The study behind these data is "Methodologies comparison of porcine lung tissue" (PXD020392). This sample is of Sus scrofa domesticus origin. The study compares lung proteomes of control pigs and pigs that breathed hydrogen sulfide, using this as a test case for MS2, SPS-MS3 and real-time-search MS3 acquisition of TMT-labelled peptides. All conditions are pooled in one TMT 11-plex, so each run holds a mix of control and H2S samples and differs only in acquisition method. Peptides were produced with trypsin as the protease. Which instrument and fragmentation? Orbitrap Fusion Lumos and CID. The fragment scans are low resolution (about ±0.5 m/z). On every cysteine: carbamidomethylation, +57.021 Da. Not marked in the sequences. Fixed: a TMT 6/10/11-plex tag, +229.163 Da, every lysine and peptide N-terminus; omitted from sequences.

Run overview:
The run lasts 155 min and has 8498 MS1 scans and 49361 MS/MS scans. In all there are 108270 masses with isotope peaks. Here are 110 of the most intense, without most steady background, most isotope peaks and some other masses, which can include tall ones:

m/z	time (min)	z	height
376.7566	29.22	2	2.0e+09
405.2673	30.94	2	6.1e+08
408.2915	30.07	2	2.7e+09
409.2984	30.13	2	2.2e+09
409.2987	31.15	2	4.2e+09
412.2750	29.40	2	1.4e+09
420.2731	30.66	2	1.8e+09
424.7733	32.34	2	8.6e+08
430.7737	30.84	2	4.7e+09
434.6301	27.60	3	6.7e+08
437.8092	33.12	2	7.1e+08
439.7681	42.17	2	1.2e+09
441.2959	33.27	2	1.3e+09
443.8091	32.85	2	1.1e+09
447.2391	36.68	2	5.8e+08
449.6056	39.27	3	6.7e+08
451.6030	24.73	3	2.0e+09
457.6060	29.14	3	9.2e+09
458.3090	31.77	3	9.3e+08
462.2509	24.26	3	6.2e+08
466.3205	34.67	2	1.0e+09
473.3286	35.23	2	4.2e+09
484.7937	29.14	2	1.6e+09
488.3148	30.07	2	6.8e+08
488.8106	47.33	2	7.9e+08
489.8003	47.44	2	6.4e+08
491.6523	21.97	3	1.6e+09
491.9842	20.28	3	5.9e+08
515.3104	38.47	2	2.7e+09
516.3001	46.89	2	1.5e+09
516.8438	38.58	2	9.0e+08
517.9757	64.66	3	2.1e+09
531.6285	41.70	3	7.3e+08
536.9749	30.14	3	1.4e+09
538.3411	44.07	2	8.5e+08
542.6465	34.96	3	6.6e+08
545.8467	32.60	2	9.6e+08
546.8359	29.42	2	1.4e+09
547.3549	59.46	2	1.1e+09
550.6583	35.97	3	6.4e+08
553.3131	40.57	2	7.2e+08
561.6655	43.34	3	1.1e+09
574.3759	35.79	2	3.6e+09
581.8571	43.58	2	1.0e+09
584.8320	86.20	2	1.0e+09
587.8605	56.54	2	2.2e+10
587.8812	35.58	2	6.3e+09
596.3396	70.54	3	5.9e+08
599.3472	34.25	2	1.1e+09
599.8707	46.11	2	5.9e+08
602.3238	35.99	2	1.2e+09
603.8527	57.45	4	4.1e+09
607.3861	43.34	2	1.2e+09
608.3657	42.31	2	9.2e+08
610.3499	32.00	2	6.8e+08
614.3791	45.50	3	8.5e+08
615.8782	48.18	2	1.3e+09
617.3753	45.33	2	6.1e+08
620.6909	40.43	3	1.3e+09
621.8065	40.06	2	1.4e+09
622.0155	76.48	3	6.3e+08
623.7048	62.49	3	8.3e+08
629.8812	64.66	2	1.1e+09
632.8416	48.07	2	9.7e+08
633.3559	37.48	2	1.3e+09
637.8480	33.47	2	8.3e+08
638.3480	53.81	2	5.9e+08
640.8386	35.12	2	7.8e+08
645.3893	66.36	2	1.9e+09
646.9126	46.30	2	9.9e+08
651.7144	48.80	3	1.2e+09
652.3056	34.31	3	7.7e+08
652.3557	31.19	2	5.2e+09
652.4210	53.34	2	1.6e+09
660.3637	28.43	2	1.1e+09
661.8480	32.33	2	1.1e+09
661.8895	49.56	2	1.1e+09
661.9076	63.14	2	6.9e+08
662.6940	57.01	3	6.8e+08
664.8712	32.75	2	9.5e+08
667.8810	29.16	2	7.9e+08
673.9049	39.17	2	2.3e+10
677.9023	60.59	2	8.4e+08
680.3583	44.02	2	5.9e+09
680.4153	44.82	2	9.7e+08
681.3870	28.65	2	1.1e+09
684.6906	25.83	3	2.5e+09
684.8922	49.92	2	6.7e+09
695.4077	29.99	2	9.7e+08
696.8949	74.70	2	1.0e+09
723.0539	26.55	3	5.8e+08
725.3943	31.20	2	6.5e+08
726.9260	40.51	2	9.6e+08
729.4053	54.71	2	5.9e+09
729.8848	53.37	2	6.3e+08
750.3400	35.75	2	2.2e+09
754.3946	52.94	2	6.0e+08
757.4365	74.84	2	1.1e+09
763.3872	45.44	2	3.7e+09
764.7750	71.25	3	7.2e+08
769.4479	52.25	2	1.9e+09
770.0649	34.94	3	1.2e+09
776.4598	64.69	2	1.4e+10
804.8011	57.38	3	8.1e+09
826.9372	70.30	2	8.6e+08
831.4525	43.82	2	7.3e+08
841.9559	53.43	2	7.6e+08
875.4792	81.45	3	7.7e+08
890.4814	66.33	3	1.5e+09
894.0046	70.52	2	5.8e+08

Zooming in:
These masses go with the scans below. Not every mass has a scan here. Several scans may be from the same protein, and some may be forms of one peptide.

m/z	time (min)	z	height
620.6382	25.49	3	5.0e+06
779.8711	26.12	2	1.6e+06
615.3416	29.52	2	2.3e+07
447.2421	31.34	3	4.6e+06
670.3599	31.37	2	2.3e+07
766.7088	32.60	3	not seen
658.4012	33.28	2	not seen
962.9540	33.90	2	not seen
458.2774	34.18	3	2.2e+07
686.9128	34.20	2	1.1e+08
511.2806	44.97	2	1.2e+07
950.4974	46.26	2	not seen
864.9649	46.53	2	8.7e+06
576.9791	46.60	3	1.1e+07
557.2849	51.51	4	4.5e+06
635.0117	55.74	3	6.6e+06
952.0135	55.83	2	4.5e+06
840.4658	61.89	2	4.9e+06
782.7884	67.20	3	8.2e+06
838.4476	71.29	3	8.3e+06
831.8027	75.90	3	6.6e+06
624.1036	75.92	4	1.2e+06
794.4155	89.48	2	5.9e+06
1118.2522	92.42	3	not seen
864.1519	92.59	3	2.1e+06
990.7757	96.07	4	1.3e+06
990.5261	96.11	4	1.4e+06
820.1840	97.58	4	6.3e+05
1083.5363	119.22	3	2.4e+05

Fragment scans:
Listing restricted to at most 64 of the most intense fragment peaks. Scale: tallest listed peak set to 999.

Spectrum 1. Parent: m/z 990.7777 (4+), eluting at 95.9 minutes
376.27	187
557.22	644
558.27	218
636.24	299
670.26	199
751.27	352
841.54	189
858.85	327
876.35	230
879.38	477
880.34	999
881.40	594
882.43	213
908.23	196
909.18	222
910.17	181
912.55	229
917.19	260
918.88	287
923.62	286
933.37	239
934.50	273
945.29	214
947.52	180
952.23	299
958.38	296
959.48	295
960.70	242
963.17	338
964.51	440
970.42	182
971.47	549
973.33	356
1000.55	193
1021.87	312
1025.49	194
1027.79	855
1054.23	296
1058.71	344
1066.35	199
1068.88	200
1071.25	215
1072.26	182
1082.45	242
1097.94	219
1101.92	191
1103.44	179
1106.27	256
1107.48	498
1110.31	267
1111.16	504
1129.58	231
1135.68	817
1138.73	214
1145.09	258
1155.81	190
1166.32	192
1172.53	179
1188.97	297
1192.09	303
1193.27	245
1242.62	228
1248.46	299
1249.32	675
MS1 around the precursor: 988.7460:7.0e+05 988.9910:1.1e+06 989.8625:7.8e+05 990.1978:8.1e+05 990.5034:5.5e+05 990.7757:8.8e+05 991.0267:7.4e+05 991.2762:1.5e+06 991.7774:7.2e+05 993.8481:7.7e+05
Call: SLEELAGAQIATSQESPAQAGLLGPTDDVPLLPGLDR isolated at M+1
ID confidence: 55%
Other candidates: something else 45%
Peak labels: y5 = 557.22, y8 = 880.34, y22^2 = 1101.92, y23^2 = 1166.32, b8 = 1000.55, b19^2 = 1071.25, b22^2 = 1192.09, b23^2 = 1248.46, y6 or b4-18 = 670.26, y5 isotope = 558.27, y8 isotope = 881.40

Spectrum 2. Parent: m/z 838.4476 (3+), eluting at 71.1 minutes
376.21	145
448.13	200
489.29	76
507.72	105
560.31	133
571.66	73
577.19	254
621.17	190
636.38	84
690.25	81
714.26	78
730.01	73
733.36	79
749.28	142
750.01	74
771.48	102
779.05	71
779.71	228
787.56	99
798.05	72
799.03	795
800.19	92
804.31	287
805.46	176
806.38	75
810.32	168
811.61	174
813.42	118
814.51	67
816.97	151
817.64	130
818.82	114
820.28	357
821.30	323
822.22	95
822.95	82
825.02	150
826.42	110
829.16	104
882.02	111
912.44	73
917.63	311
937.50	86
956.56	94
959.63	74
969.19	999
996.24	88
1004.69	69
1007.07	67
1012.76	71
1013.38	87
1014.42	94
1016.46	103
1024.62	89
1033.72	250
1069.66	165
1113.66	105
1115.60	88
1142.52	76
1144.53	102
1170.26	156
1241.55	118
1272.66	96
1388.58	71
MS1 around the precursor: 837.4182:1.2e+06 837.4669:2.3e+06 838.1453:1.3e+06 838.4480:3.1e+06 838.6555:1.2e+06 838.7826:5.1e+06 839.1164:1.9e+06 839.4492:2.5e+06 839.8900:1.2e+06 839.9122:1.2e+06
Call: VASQVDGGAQVQQVLNIECLR
ID confidence: 99%
Other candidates: none
Peak labels: y3 = 448.13, y4 = 577.19, y5 = 690.25, y6 = 804.31, y7 = 917.63, y8 = 1016.46, y9 = 1144.53, y10 = 1272.66, b5 = 714.26, b9 = 1014.42, b10 = 1142.52, b10^2 = 571.66, b11 = 1241.55, b11^2 = 621.17, b13^2 = 749.28, b14^2 = 799.03, b16^2 = 912.44, b17^2 = 969.19, b18^2 = 1033.72, b19^2 = 1113.66, b20^2 = 1170.26, b18-18^2 = 1024.62, y6 isotope = 805.46

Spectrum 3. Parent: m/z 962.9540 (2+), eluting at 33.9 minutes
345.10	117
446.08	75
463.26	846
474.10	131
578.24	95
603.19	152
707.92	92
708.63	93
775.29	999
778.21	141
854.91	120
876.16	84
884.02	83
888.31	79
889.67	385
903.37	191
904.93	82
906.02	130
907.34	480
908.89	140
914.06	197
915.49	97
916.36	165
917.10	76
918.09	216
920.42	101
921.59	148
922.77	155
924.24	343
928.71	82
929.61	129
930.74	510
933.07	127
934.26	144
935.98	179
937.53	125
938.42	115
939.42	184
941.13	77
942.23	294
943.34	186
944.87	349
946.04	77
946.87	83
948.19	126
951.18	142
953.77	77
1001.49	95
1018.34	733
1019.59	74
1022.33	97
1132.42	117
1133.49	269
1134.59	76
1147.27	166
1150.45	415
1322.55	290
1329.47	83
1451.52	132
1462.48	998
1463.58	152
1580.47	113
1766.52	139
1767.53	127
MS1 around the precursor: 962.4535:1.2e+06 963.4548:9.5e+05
Call: DEEGDQDESLDSK
ID confidence: 99%
Other candidates: none
Peak labels: y2 = 463.26, y3 = 578.24, y6 = 907.34, y7 = 1022.33, y8 = 1150.45, y10 = 1322.55, y11 = 1451.52, b1 = 345.10, b2 = 474.10, b3 = 603.19, b5 = 775.29, b6 = 903.37, b7 = 1018.34, b8 = 1147.27, b11 = 1462.48, y8-18 = 1132.42, y8-17 = 1133.49, b10-18 = 1329.47, a2 = 446.08, parent-18^2 = 953.77, y8-17 isotope = 1134.59, b11 isotope = 1463.58

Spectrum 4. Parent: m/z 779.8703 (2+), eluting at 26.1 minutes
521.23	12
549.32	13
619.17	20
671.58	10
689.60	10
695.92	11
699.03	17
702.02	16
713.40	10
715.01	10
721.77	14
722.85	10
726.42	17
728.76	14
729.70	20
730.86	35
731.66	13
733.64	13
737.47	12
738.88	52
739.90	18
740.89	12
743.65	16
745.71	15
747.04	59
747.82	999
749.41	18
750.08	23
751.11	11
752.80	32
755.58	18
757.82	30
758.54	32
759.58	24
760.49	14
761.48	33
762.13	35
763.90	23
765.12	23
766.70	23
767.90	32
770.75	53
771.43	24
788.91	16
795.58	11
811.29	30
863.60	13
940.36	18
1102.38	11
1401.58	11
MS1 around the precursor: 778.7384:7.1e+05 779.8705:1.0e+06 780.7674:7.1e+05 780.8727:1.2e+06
Call: YGVM(ox)DESTAQGR
ID confidence: 90%
Other candidates: none
Peak labels: y6 = 619.17, b5 = 811.29, parent-18^2 = 770.75

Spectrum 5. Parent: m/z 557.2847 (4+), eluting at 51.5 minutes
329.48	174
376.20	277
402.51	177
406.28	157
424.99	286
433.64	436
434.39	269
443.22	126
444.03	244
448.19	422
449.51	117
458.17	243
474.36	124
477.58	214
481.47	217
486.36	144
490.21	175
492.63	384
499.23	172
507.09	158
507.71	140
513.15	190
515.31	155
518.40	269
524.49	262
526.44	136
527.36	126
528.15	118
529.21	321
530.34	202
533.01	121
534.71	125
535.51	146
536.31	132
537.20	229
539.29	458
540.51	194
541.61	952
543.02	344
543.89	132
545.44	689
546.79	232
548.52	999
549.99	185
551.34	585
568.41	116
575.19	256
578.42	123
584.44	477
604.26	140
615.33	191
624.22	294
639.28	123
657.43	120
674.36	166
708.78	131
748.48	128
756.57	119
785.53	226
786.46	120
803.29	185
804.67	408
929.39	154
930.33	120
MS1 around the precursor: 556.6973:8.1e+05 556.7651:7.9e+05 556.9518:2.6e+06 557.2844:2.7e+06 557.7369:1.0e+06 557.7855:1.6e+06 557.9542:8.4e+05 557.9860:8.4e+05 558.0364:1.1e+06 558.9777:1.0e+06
Call: SEEVHWLHLDM(ox)GVSSVR
ID confidence: 60%
Other candidates: something else 40%
Peak labels: y4 = 448.19, y6 = 604.26, y8^2 = 433.64, y14^3 = 551.34, b3 = 575.19, b4 = 674.36, b5^2 = 406.28, b10^3 = 492.63, b11^3 = 541.61, y11^2 or b8-18^2 = 615.33

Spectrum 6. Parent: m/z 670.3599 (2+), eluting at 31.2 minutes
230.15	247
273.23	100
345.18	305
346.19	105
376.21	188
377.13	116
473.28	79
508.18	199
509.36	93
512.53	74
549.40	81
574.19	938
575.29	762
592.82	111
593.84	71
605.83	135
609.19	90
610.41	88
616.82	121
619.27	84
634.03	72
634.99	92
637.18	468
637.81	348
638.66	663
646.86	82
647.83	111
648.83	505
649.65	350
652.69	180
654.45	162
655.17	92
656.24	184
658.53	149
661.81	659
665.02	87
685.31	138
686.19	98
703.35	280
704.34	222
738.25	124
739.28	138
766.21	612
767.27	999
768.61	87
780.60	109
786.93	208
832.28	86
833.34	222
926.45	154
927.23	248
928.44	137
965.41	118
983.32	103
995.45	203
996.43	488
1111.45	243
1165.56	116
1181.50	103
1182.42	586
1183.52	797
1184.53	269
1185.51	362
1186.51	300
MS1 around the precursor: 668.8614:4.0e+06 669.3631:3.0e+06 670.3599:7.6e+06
Call: DYEEPTK
ID confidence: 98%
Other candidates: none
Peak labels: y1 = 376.21, y3 = 574.19, y4 = 703.35, y5 = 832.28, y6 = 995.45, b1 = 345.18, b2 = 508.18, b3 = 637.18, b4 = 766.21, y4-18 = 685.31, b3-18 = 619.27, a3 = 609.19, a4 = 738.25

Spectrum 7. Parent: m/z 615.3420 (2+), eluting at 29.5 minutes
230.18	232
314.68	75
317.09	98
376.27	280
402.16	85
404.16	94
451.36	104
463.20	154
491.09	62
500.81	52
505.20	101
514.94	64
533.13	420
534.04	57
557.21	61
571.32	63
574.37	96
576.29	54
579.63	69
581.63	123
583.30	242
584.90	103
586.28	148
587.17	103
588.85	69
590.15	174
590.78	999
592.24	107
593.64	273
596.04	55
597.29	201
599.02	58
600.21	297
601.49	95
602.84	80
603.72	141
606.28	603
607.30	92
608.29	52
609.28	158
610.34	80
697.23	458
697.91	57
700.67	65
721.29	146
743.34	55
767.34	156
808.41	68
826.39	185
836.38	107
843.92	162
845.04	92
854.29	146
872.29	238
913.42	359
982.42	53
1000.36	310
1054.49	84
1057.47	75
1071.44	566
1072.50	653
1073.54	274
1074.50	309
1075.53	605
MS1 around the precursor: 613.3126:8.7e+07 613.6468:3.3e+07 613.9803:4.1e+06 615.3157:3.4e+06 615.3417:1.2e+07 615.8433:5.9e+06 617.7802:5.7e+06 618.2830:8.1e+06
Call: SSESFSK
ID confidence: 99%
Other candidates: none
Peak labels: y1 = 376.27, y2 = 463.20, y3 = 610.34, y4 = 697.23, y5 = 826.39, y6 = 913.42, b1 = 317.09, b2 = 404.16, b3 = 533.13, b5 = 767.34, b6 = 854.29, y5-18 = 808.41, b6-18 = 836.38, a3 = 505.20, a4 or y3-18 = 592.24, parent-18^2 = 606.28, b3 isotope = 534.04

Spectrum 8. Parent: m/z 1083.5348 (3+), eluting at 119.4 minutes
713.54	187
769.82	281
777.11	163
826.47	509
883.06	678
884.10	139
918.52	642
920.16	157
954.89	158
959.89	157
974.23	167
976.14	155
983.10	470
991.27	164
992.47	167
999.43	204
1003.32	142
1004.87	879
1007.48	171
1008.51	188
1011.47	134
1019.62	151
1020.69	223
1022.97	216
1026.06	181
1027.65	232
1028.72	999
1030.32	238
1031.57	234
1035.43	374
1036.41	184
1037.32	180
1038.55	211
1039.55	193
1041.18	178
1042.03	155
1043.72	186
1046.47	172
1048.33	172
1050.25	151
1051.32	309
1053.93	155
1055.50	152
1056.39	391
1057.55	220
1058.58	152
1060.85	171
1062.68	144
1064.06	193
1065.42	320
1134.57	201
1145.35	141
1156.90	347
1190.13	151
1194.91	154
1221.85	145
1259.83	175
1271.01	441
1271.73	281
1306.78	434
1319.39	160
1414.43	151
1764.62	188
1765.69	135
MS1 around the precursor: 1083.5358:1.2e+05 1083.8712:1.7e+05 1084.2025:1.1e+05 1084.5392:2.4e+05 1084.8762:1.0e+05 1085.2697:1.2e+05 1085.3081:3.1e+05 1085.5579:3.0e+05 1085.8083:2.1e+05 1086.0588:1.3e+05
Call: DGDYNAAVVQYLLLAEQGYEVAQSNAAF
ID confidence: 60%
Other candidates: something else 40%
Peak labels: b8 = 1035.43, b9 = 1134.57, b13^2 = 826.47, b14^2 = 883.06, b15^2 = 918.52, b16^2 = 983.10, b19^2 = 1156.90, b20^2 = 1221.85, b21^2 = 1271.01, b22^2 = 1306.78, b24^2 = 1414.43, b16-18^2 = 974.23, a8 = 1007.48, b8 isotope = 1036.41

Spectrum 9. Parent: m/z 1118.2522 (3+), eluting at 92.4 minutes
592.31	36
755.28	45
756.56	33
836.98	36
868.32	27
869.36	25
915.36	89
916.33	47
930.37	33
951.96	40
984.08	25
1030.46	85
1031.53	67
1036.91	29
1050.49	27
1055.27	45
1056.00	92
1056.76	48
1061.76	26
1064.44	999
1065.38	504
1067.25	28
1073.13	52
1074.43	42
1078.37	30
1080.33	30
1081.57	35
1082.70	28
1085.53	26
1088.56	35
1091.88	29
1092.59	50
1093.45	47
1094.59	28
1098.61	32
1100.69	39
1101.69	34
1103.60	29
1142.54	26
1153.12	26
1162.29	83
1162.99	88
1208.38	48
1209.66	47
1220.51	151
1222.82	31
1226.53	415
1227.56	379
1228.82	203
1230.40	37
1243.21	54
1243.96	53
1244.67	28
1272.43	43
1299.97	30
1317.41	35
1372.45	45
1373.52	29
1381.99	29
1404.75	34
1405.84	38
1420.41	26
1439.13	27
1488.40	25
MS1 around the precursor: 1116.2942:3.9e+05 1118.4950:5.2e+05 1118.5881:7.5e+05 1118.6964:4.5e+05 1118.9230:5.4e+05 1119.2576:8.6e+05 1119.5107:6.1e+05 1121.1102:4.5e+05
Call: AEWADIDPVPQNDGPNPVVQIIYSEK
ID confidence: 90%
Other candidates: none
Peak labels: y3 = 592.31, y4 = 755.28, y5 = 868.32, y10 = 1404.75, y13^2 = 836.98, y17^2 = 1064.44, y19^2 = 1162.29, b6 = 915.36, b7 = 1030.46, b9 = 1226.53, y17-17^2 = 1056.00, b6 isotope = 916.33, b7 isotope = 1031.53, b9 isotope = 1227.56

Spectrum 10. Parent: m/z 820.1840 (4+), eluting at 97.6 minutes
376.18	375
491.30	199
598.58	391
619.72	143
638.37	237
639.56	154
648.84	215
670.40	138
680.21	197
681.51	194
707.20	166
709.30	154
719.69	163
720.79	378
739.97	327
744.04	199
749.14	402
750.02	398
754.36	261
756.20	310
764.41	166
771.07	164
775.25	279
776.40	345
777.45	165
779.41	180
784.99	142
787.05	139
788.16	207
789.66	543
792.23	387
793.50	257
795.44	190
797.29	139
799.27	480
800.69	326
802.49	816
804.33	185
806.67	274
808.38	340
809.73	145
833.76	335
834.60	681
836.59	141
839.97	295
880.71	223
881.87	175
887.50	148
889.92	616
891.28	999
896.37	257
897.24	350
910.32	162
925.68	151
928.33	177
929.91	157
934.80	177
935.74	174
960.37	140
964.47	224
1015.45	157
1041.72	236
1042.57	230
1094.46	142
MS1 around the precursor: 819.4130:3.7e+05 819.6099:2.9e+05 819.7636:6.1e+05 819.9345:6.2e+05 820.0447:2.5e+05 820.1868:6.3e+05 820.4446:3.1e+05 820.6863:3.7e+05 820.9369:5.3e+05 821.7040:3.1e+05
Call: KYSNEDTLSVALPYFWEHFDK isolated at M+1
ID confidence: 75%
Other candidates: KYSN(deam)EDTLSVALPYFWEHFDK 10%; something else 15%
Peak labels (first sequence): y1 = 376.18, y2 = 491.30, y3 = 638.37, y4 = 775.25, y12^2 = 891.28, y15^2 = 1041.72, b6^2 = 598.58, b7^2 = 648.84, b11^2 = 833.76, b9^2 or y9^2 = 749.14

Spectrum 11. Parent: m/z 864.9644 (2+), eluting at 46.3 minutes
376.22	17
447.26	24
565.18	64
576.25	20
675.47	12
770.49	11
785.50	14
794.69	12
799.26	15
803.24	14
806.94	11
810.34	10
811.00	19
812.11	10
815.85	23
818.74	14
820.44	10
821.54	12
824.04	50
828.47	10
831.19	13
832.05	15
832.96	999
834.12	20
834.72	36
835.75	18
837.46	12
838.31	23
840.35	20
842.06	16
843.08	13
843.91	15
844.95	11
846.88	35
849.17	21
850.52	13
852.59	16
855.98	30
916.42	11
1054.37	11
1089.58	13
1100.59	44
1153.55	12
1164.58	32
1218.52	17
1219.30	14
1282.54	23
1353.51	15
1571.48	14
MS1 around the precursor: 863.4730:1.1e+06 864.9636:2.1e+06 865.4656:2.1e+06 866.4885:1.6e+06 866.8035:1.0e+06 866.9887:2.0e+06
Call: GYDM(ox)TLQVEAK
ID confidence: 90%
Other candidates: none
Peak labels: y1 = 376.22, y2 = 447.26, y8 = 1164.58, b3 = 565.18, b8 = 1153.55, b9 = 1282.54, parent-18^2 = 855.98

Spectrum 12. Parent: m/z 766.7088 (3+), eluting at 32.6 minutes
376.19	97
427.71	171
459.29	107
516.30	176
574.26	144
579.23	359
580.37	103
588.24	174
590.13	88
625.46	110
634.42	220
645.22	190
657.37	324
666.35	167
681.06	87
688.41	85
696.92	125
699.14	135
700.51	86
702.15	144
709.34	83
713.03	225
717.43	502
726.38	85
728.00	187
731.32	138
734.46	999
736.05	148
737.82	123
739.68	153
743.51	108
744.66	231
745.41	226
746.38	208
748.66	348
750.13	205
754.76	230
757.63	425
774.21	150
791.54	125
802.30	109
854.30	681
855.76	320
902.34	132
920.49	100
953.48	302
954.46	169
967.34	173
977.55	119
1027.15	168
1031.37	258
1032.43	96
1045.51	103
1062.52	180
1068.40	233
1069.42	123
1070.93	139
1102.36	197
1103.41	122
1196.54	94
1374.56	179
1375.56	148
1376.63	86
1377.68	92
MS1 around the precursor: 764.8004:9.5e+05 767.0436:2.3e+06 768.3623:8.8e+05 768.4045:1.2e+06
Call: SQEAEQEAQTIHEENVAR
ID confidence: 99%
Other candidates: none
Peak labels: y4 = 459.29, y5 = 588.24, y6 = 717.43, y7 = 854.30, y7^2 = 427.71, y8 = 967.34, y9 = 1068.40, y10 = 1196.54, y11^2 = 634.42, b3 = 574.26, b4 = 645.22, b5 = 774.21, b6 = 902.34, b7 = 1031.37, b8 = 1102.36, b10^2 = 666.35, b12^2 = 791.54, b13^2 = 855.76, b14^2 = 920.49, b15^2 = 977.55, b16^2 = 1027.15, b17^2 = 1062.52, b10-18^2 = 657.37, b7 isotope = 1032.43, y9 isotope = 1069.42, b8 isotope = 1103.41

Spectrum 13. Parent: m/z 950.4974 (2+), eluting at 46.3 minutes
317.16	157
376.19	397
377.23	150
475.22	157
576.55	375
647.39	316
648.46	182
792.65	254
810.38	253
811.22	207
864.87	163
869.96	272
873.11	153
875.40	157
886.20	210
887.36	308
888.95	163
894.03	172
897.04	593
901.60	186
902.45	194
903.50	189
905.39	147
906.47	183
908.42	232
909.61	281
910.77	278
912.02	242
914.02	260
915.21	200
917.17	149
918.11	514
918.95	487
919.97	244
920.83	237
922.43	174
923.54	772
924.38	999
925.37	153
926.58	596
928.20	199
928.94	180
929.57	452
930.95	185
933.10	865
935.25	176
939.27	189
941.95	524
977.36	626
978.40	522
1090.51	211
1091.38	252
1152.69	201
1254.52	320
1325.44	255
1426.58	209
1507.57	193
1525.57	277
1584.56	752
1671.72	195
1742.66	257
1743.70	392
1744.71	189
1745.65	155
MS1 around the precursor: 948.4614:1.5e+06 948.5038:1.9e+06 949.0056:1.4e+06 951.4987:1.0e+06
Call: SPSSCNDLYATVK
ID confidence: 99%
Other candidates: none
Peak labels: y1 = 376.19, y2 = 475.22, y4 = 647.39, y5 = 810.38, y6 = 923.54, y8 = 1152.69, y12^2 = 792.65, b1 = 317.16, b7 = 977.36, b8 = 1090.51, y6-17 = 906.47, b12-17 = 1507.57, y3 or y8^2 = 576.55, parent-18^2 = 941.95

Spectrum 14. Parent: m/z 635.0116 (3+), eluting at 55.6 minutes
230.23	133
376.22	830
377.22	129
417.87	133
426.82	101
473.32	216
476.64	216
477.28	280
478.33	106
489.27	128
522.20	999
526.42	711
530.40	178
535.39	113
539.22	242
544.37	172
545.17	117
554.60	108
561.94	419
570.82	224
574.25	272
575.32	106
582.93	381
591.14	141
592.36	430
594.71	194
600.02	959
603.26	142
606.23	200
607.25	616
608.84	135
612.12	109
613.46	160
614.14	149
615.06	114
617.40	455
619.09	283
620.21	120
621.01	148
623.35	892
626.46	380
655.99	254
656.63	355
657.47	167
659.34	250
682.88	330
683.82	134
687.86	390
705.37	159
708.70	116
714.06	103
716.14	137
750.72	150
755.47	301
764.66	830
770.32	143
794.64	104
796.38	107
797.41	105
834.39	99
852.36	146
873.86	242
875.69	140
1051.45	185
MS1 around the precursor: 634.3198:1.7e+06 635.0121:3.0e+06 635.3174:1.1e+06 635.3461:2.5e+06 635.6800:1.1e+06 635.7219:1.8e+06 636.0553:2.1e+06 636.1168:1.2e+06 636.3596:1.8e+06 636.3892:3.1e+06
Call: YSTGENAVFIDTK
ID confidence: 99%
Other candidates: none
Peak labels: y1 = 376.22, y2 = 477.28, y3 = 592.36, y4 = 705.37, y5 = 852.36, y5^2 = 426.82, b8 = 1051.45, b8^2 = 526.42, b9^2 = 600.02, b10^2 = 656.63, b11^2 = 714.06, b12^2 = 764.66, y3-18 = 574.25, y5-18 = 834.39, b7^2 or y6^2 = 476.64, b12-18^2 or y12^2 = 755.47, y1 isotope = 377.22, y2 isotope = 478.33, y3-18 isotope = 575.32

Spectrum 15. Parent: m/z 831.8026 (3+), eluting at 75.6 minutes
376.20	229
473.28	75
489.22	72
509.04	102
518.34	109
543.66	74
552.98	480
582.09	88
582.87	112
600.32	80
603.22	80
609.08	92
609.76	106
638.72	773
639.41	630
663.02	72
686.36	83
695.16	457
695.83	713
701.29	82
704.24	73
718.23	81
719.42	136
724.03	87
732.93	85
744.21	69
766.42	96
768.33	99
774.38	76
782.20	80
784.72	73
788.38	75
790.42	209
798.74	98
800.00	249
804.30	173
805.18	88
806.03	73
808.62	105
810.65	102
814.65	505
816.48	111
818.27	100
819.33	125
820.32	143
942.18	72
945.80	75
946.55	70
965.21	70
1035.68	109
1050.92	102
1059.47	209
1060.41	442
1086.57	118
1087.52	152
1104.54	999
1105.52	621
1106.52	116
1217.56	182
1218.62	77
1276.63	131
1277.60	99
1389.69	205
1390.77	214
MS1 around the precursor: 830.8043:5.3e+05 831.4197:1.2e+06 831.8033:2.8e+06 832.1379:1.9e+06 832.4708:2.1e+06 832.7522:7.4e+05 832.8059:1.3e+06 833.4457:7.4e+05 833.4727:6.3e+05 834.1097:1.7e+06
Call: VNLSFSSAQILPTSDTNLK
ID confidence: 99%
Other candidates: none
Peak labels: y1 = 376.20, y2 = 489.22, y3 = 603.22, y4 = 704.24, y5 = 819.33, y8 = 1104.54, y8^2 = 552.98, y9 = 1217.56, y9^2 = 609.76, b5 = 790.42, b8^2 = 518.34, b10 = 1276.63, b10^2 = 638.72, b11 = 1389.69, b11^2 = 695.83, b16^2 = 945.80, b18^2 = 1059.47, y8-18 = 1086.57, y8-17 = 1087.52, y9-18^2 = 600.32, y13-18^2 = 800.00, y4-18 or b11-18^2 = 686.36, y8 isotope = 1105.52, y9 isotope = 1218.62, b10 isotope = 1277.60, b11 isotope = 1390.77

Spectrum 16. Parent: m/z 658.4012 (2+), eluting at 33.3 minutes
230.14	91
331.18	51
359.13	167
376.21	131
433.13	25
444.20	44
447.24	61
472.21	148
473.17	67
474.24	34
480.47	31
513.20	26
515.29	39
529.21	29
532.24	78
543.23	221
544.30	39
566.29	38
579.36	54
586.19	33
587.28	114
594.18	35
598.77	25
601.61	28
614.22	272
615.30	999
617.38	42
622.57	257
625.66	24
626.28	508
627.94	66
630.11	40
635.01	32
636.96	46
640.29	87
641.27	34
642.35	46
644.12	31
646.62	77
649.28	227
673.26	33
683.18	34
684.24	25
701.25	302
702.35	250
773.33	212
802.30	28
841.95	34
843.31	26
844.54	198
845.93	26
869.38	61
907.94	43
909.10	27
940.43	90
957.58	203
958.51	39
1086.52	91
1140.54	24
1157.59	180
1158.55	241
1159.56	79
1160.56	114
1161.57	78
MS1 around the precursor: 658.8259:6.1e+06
Call: ELAASPAAK
ID confidence: 99%
Other candidates: none
Peak labels: y1 = 376.21, y2 = 447.24, y4 = 615.30, y5 = 702.35, y6 = 773.33, y7 = 844.54, y8 = 957.58, b1 = 359.13, b2 = 472.21, b3 = 543.23, b4 = 614.22, b5 = 701.25, b7 = 869.38, b8 = 940.43, a1 = 331.18, a2 = 444.20, a3 = 515.29, parent-18^2 = 649.28, b3 isotope = 544.30, y8 isotope = 958.51

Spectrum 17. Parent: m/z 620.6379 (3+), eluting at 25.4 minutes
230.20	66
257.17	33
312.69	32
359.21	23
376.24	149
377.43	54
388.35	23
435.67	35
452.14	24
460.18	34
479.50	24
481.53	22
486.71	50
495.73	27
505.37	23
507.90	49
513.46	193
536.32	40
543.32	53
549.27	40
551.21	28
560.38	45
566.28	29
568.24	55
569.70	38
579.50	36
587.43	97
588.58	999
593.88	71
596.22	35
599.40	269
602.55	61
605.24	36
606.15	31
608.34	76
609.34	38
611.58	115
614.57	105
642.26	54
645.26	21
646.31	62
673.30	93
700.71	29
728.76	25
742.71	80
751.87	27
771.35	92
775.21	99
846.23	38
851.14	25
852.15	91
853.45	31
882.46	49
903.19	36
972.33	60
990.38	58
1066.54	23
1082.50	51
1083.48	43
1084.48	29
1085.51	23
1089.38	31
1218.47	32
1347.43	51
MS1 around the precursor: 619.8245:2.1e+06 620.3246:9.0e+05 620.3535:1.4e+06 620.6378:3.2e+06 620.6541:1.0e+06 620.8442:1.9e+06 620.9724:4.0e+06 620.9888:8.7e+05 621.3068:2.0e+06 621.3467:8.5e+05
Call: DDEGEAGSVEEHK
ID confidence: 99%
Other candidates: none
Peak labels: y1 = 376.24, y2 = 513.46, y3 = 642.26, y4 = 771.35, y6^2 = 479.50, y7^2 = 507.90, y8^2 = 543.32, y11^2 = 700.71, b2 = 460.18, b4 = 646.31, b5 = 775.21, b6 = 846.23, b7^2 = 452.14, b8 = 990.38, b8^2 = 495.73, b9 = 1089.38, b10 = 1218.47, b11 = 1347.43, b12^2 = 742.71, y1-17 = 359.21, y5-17 = 853.45, b8-18 = 972.33, parent-18^3 = 614.57, y1 isotope = 377.43

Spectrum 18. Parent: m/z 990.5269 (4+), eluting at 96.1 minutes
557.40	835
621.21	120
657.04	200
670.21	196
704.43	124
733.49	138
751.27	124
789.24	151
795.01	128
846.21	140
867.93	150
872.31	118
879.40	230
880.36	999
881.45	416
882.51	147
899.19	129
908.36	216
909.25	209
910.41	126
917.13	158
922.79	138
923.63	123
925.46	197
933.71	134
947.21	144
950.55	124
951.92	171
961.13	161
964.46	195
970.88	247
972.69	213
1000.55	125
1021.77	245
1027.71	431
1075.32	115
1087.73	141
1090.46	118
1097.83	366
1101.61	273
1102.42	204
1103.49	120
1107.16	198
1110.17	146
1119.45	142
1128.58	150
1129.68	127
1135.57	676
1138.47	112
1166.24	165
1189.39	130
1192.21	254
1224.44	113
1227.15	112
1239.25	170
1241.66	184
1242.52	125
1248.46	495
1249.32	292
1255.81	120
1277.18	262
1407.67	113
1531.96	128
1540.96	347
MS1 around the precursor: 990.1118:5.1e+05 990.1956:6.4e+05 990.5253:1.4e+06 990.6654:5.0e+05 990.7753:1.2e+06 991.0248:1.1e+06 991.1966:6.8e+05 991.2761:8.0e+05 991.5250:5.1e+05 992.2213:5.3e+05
Call: SLEELAGAQIATSQESPAQAGLLGPTDDVPLLPGLDR
ID confidence: 90%
Other candidates: none
Peak labels: y5 = 557.40, y6 = 670.21, y8 = 880.36, y13 = 1407.67, y13^2 = 704.43, y22^2 = 1101.61, y23^2 = 1166.24, b6 = 872.31, b8 = 1000.55, b9 = 1128.58, b10 = 1241.66, b21^2 = 1135.57, b23^2 = 1248.46, b20-18^2 = 1097.83, b23-18^2 = 1239.25, y8 isotope = 881.45, b9 isotope = 1129.68, b10 isotope = 1242.52

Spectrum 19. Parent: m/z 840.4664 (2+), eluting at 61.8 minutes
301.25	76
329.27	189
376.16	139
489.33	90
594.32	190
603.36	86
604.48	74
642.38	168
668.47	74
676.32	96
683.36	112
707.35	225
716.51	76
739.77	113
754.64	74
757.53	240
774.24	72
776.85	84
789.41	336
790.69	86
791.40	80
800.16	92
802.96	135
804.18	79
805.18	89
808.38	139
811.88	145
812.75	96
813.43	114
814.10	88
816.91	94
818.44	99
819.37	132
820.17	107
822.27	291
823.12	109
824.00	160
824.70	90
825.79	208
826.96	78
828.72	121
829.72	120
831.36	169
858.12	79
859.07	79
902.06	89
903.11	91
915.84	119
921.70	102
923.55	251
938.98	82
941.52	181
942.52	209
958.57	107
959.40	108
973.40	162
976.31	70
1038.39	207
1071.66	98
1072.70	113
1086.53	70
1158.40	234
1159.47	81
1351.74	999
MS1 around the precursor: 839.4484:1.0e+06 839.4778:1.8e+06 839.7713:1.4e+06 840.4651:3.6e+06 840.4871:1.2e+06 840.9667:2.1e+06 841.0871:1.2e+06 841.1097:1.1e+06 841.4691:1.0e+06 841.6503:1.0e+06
Call: VPTDDTDIFAK
ID confidence: 99%
Other candidates: none
Peak labels: y1 = 376.16, y3 = 594.32, y4 = 707.35, y5 = 822.27, y6 = 923.55, y7 = 1038.39, y10 = 1351.74, y10^2 = 676.32, b1 = 329.27, b4 = 642.38, b5 = 757.53, b7 = 973.40, b8 = 1086.53, a1 = 301.25, parent-18^2 = 831.36, y5 isotope = 823.12

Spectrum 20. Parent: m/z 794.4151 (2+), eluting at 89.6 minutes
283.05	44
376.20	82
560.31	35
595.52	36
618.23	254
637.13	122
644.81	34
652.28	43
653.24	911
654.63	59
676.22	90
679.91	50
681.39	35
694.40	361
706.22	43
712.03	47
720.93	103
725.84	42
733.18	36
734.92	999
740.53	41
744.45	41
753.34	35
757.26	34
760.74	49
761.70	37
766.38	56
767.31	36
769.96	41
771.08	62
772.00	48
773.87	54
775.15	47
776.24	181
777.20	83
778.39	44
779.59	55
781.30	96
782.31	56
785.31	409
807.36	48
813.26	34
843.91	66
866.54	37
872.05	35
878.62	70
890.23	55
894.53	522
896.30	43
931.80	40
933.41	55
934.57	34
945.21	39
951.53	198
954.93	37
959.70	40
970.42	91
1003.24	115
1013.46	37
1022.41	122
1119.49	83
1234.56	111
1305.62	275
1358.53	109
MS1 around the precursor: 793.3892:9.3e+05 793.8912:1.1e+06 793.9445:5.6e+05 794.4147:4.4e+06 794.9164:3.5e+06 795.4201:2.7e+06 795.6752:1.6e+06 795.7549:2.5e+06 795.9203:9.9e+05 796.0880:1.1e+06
Call: LFQYLGPADAYT
ID confidence: 99%
Other candidates: none
Peak labels: y2 = 283.05, y6 = 637.13, y7 = 694.40, y8 = 807.36, y9 = 970.42, b3 = 618.23, b4 = 781.30, b5 = 894.53, b6 = 951.53, b8 = 1119.49, b9 = 1234.56, b10 = 1305.62, y7-18 = 676.22, b6-18 = 933.41, a4 = 753.34, a5 = 866.54, parent-18^2 = 785.31, b4 isotope = 782.31

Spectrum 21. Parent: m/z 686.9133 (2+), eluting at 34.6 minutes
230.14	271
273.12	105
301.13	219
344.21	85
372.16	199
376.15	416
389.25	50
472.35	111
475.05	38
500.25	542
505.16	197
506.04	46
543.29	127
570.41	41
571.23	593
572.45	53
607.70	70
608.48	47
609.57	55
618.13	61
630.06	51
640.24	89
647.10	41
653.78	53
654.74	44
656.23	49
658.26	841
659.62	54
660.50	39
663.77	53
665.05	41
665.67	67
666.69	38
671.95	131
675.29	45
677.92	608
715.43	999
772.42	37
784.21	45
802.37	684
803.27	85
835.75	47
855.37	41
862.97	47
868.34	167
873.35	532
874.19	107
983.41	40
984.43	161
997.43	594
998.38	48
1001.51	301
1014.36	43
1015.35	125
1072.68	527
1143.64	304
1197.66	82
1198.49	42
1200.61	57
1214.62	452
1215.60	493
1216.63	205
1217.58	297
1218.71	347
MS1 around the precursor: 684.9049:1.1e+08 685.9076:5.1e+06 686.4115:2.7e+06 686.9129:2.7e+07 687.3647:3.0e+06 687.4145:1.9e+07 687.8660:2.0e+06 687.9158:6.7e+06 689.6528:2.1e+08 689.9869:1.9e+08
Call: AAQASPLEK
ID confidence: 99%
Other candidates: none
Peak labels: y1 = 376.15, y2 = 505.16, y4 = 715.43, y5 = 802.37, y6 = 873.35, y7 = 1001.51, y8 = 1072.68, b1 = 301.13, b2 = 372.16, b3 = 500.25, b4 = 571.23, b5 = 658.26, b7 = 868.34, b8 = 997.43, y6-18 = 855.37, y7-18 = 983.41, y7-17 = 984.43, b5-18 = 640.24, a1 = 273.12, a2 = 344.21, a3 = 472.35, a4 = 543.29, parent-18^2 = 677.92, y2 isotope = 506.04, y5 isotope = 803.27, y6 isotope = 874.19, b8 isotope = 998.38

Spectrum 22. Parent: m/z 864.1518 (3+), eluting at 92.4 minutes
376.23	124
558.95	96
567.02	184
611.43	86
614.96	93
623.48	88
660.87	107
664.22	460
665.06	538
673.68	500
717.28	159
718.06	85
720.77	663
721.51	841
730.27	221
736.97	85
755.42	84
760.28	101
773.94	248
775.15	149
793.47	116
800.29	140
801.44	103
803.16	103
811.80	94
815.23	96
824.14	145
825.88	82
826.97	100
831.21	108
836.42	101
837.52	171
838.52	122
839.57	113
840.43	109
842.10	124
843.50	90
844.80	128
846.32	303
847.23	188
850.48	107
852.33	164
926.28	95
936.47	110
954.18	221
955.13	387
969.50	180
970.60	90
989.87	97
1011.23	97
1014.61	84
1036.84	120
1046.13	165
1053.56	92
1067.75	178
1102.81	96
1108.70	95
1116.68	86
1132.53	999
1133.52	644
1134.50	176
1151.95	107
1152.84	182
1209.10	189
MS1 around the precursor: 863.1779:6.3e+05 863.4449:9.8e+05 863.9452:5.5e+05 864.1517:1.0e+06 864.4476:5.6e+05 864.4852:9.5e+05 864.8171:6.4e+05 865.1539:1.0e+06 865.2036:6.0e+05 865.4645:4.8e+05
Call: VQATLQVFQTLPEENYLVLR
ID confidence: 90%
Other candidates: none
Peak labels: y9 = 1132.53, y9^2 = 567.02, y10^2 = 623.48, y13^2 = 811.80, y18^2 = 1067.75, b7 = 969.50, b8 = 1116.68, b11^2 = 730.27, b16^2 = 1046.13, b17^2 = 1102.81, b4-18 = 611.43, b10^2 or y11^2 = 673.68, b7 isotope = 970.60, y9 isotope = 1133.52

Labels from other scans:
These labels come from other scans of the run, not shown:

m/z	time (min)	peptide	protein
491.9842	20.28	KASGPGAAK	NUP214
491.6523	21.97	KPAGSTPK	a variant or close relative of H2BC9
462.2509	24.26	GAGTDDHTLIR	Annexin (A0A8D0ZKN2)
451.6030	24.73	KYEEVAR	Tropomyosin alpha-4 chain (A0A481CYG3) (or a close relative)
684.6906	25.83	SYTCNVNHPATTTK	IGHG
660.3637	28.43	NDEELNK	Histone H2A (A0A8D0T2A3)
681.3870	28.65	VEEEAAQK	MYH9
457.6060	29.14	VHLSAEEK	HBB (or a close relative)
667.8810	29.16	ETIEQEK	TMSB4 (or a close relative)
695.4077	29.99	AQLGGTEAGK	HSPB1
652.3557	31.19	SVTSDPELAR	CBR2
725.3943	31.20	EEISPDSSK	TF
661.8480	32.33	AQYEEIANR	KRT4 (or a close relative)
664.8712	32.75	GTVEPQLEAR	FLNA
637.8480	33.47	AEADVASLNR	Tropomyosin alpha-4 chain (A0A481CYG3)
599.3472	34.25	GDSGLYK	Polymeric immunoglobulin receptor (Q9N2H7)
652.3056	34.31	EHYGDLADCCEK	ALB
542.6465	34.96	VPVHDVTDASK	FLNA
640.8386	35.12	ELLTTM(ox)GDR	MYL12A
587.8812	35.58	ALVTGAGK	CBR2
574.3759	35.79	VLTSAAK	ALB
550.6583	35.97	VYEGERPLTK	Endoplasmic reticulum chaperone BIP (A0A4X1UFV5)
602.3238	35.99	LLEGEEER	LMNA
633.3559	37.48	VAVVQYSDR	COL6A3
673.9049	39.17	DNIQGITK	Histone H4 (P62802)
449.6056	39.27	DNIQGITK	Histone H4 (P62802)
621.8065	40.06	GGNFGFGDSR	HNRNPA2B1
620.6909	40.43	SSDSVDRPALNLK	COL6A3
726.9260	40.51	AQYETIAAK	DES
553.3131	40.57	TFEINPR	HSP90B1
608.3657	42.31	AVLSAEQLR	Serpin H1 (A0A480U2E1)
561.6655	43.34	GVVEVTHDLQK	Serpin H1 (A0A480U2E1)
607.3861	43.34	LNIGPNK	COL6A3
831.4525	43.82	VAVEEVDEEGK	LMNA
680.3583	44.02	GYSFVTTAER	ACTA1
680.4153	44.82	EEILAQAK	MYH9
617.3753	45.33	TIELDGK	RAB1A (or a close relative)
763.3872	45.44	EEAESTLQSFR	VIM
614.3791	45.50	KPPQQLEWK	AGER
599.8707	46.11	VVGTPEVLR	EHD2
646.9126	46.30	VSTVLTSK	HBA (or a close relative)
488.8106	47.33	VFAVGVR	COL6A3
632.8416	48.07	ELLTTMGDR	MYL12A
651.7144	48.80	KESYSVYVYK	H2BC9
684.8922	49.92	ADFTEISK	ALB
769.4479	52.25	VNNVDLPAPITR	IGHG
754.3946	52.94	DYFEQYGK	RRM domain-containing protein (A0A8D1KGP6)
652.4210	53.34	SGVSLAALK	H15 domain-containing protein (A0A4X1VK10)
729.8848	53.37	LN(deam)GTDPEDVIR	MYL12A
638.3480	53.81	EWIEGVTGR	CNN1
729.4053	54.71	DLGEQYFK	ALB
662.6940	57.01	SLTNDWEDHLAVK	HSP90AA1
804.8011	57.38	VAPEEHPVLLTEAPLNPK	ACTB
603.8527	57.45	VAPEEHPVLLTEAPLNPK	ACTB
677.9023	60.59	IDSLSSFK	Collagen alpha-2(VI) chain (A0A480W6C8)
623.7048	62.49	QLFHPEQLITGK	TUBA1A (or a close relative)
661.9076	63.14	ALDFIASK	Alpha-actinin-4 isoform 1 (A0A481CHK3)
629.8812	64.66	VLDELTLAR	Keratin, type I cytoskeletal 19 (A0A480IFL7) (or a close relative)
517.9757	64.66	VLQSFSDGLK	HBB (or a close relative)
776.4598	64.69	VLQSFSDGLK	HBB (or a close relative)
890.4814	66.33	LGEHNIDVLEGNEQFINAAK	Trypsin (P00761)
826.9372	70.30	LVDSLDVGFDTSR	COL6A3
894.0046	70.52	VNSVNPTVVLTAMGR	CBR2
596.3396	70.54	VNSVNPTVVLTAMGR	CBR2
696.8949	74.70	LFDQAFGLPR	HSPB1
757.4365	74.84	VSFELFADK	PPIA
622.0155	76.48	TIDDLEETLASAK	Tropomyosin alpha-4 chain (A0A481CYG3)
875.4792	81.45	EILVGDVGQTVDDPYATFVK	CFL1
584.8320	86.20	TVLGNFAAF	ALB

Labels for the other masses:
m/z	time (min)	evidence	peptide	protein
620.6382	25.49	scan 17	DDEGEAGSVEEHK	Oxysterol-binding protein (A0A481BHZ3)
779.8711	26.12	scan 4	YGVM(ox)DESTAQGR	DHRS7B
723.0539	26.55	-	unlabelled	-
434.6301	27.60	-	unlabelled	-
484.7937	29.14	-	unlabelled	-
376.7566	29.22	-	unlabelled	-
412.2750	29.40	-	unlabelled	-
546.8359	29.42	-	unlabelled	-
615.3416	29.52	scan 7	SSESFSK	PZP
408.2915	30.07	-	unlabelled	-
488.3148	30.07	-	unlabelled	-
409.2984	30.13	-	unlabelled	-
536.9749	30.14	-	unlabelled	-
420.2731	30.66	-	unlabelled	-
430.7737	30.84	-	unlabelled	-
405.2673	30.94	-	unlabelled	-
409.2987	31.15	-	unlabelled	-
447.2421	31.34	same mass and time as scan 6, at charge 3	DYEEPTK	Protein sel-1 homolog 1 (A0A480YLP9)
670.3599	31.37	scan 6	DYEEPTK	Protein sel-1 homolog 1 (A0A480YLP9)
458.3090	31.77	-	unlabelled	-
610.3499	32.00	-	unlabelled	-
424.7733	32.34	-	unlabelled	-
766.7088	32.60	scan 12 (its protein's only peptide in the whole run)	SQEAEQEAQTIHEENVAR	RPAP1 (rests on one peptide)
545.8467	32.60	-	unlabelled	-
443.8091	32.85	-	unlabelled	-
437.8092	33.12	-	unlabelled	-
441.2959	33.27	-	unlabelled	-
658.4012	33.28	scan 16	ELAASPAAK	DHRS7B
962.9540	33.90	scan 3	DEEGDQDESLDSK	Protein sel-1 homolog 1 (A0A480YLP9)
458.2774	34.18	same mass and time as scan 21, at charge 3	AAQASPLEK	TALDO1
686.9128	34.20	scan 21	AAQASPLEK	TALDO1
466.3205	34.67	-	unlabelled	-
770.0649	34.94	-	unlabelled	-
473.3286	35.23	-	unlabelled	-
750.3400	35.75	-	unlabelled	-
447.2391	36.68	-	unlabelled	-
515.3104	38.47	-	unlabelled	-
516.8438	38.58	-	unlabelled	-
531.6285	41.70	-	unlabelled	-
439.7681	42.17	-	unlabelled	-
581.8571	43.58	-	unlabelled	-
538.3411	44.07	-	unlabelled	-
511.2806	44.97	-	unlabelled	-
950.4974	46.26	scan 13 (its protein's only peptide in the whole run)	SPSSCNDLYATVK	Phosphoprotein membrane anchor with glycosphingolipid microdomains 1 (A0A4X1UCH3) (rests on one peptide)
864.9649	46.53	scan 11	GYDM(ox)TLQVEAK	PZP
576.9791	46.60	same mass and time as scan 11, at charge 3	GYDM(ox)TLQVEAK	PZP
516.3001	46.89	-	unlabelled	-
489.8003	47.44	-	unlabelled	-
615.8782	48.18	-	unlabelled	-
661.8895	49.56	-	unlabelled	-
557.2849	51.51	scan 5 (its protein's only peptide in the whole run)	SEEVHWLHLDM(ox)GVSSVR (uncertain)	PTK2, if the peptide is right (rests on one peptide)
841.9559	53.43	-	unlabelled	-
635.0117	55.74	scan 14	YSTGENAVFIDTK	Oxysterol-binding protein (A0A481BHZ3)
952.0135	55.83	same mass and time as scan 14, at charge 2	YSTGENAVFIDTK	Oxysterol-binding protein (A0A481BHZ3)
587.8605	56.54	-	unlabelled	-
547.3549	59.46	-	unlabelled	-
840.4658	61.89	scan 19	VPTDDTDIFAK	AP2-associated protein kinase 1 (A0A8D1M863)
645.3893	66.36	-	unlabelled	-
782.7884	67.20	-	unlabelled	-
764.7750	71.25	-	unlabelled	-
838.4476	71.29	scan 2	VASQVDGGAQVQQVLNIECLR	AP2A1
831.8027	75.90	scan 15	VNLSFSSAQILPTSDTNLK	PZP
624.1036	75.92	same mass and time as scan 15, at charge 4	VNLSFSSAQILPTSDTNLK	PZP
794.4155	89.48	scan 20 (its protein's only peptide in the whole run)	LFQYLGPADAYT	INPP1 (rests on one peptide)
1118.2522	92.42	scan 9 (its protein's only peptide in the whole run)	AEWADIDPVPQNDGPNPVVQIIYSEK	FNTA (rests on one peptide)
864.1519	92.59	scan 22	VQATLQVFQTLPEENYLVLR	ARHGAP1
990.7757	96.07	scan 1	SLEELAGAQIATSQESPAQAGLLGPTDDVPLLPGLDR isolated at M+1 (uncertain)	AP2-associated protein kinase 1 (A0A8D1M863), if the peptide is right
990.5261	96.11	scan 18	SLEELAGAQIATSQESPAQAGLLGPTDDVPLLPGLDR	AP2-associated protein kinase 1 (A0A8D1M863)
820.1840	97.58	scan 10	KYSNEDTLSVALPYFWEHFDK isolated at M+1 (uncertain)	EEF1G
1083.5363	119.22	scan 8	DGDYNAAVVQYLLLAEQGYEVAQSNAAF (uncertain)	Protein sel-1 homolog 1 (A0A480YLP9), if the peptide is right

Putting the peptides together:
- Scans 3 and 6: 2 peptides of Protein sel-1 homolog 1 (A0A480YLP9). These scans cover residues 34-46 and 113-119 of its 804 residues. Scan 8 may belong here too.
- Scans 4 and 16: 2 peptides of Dehydrogenase/reductase SDR family member 7B (DHRS7B, A0A8D0RQB6). These scans cover residues 341-349 and 502-513 of its 571 residues.
- Scans 7, 11 and 15: 3 peptides of PZP alpha-2-macroglobulin like (PZP, A0A8D0PV72). These scans cover residues 349-359, 601-619 and 1331-1337 of its 1526 residues.
- Scans 14 and 17: 2 peptides of Oxysterol-binding protein (A0A481BHZ3). These scans cover residues 383-395 and 656-668 of its 759 residues.
- Scans 18 and 19: 2 peptides of AP2-associated protein kinase 1 (A0A8D1M863). These scans cover residues 1098-1108 and 1138-1174 of its 1320 residues. Scan 1 may belong here too.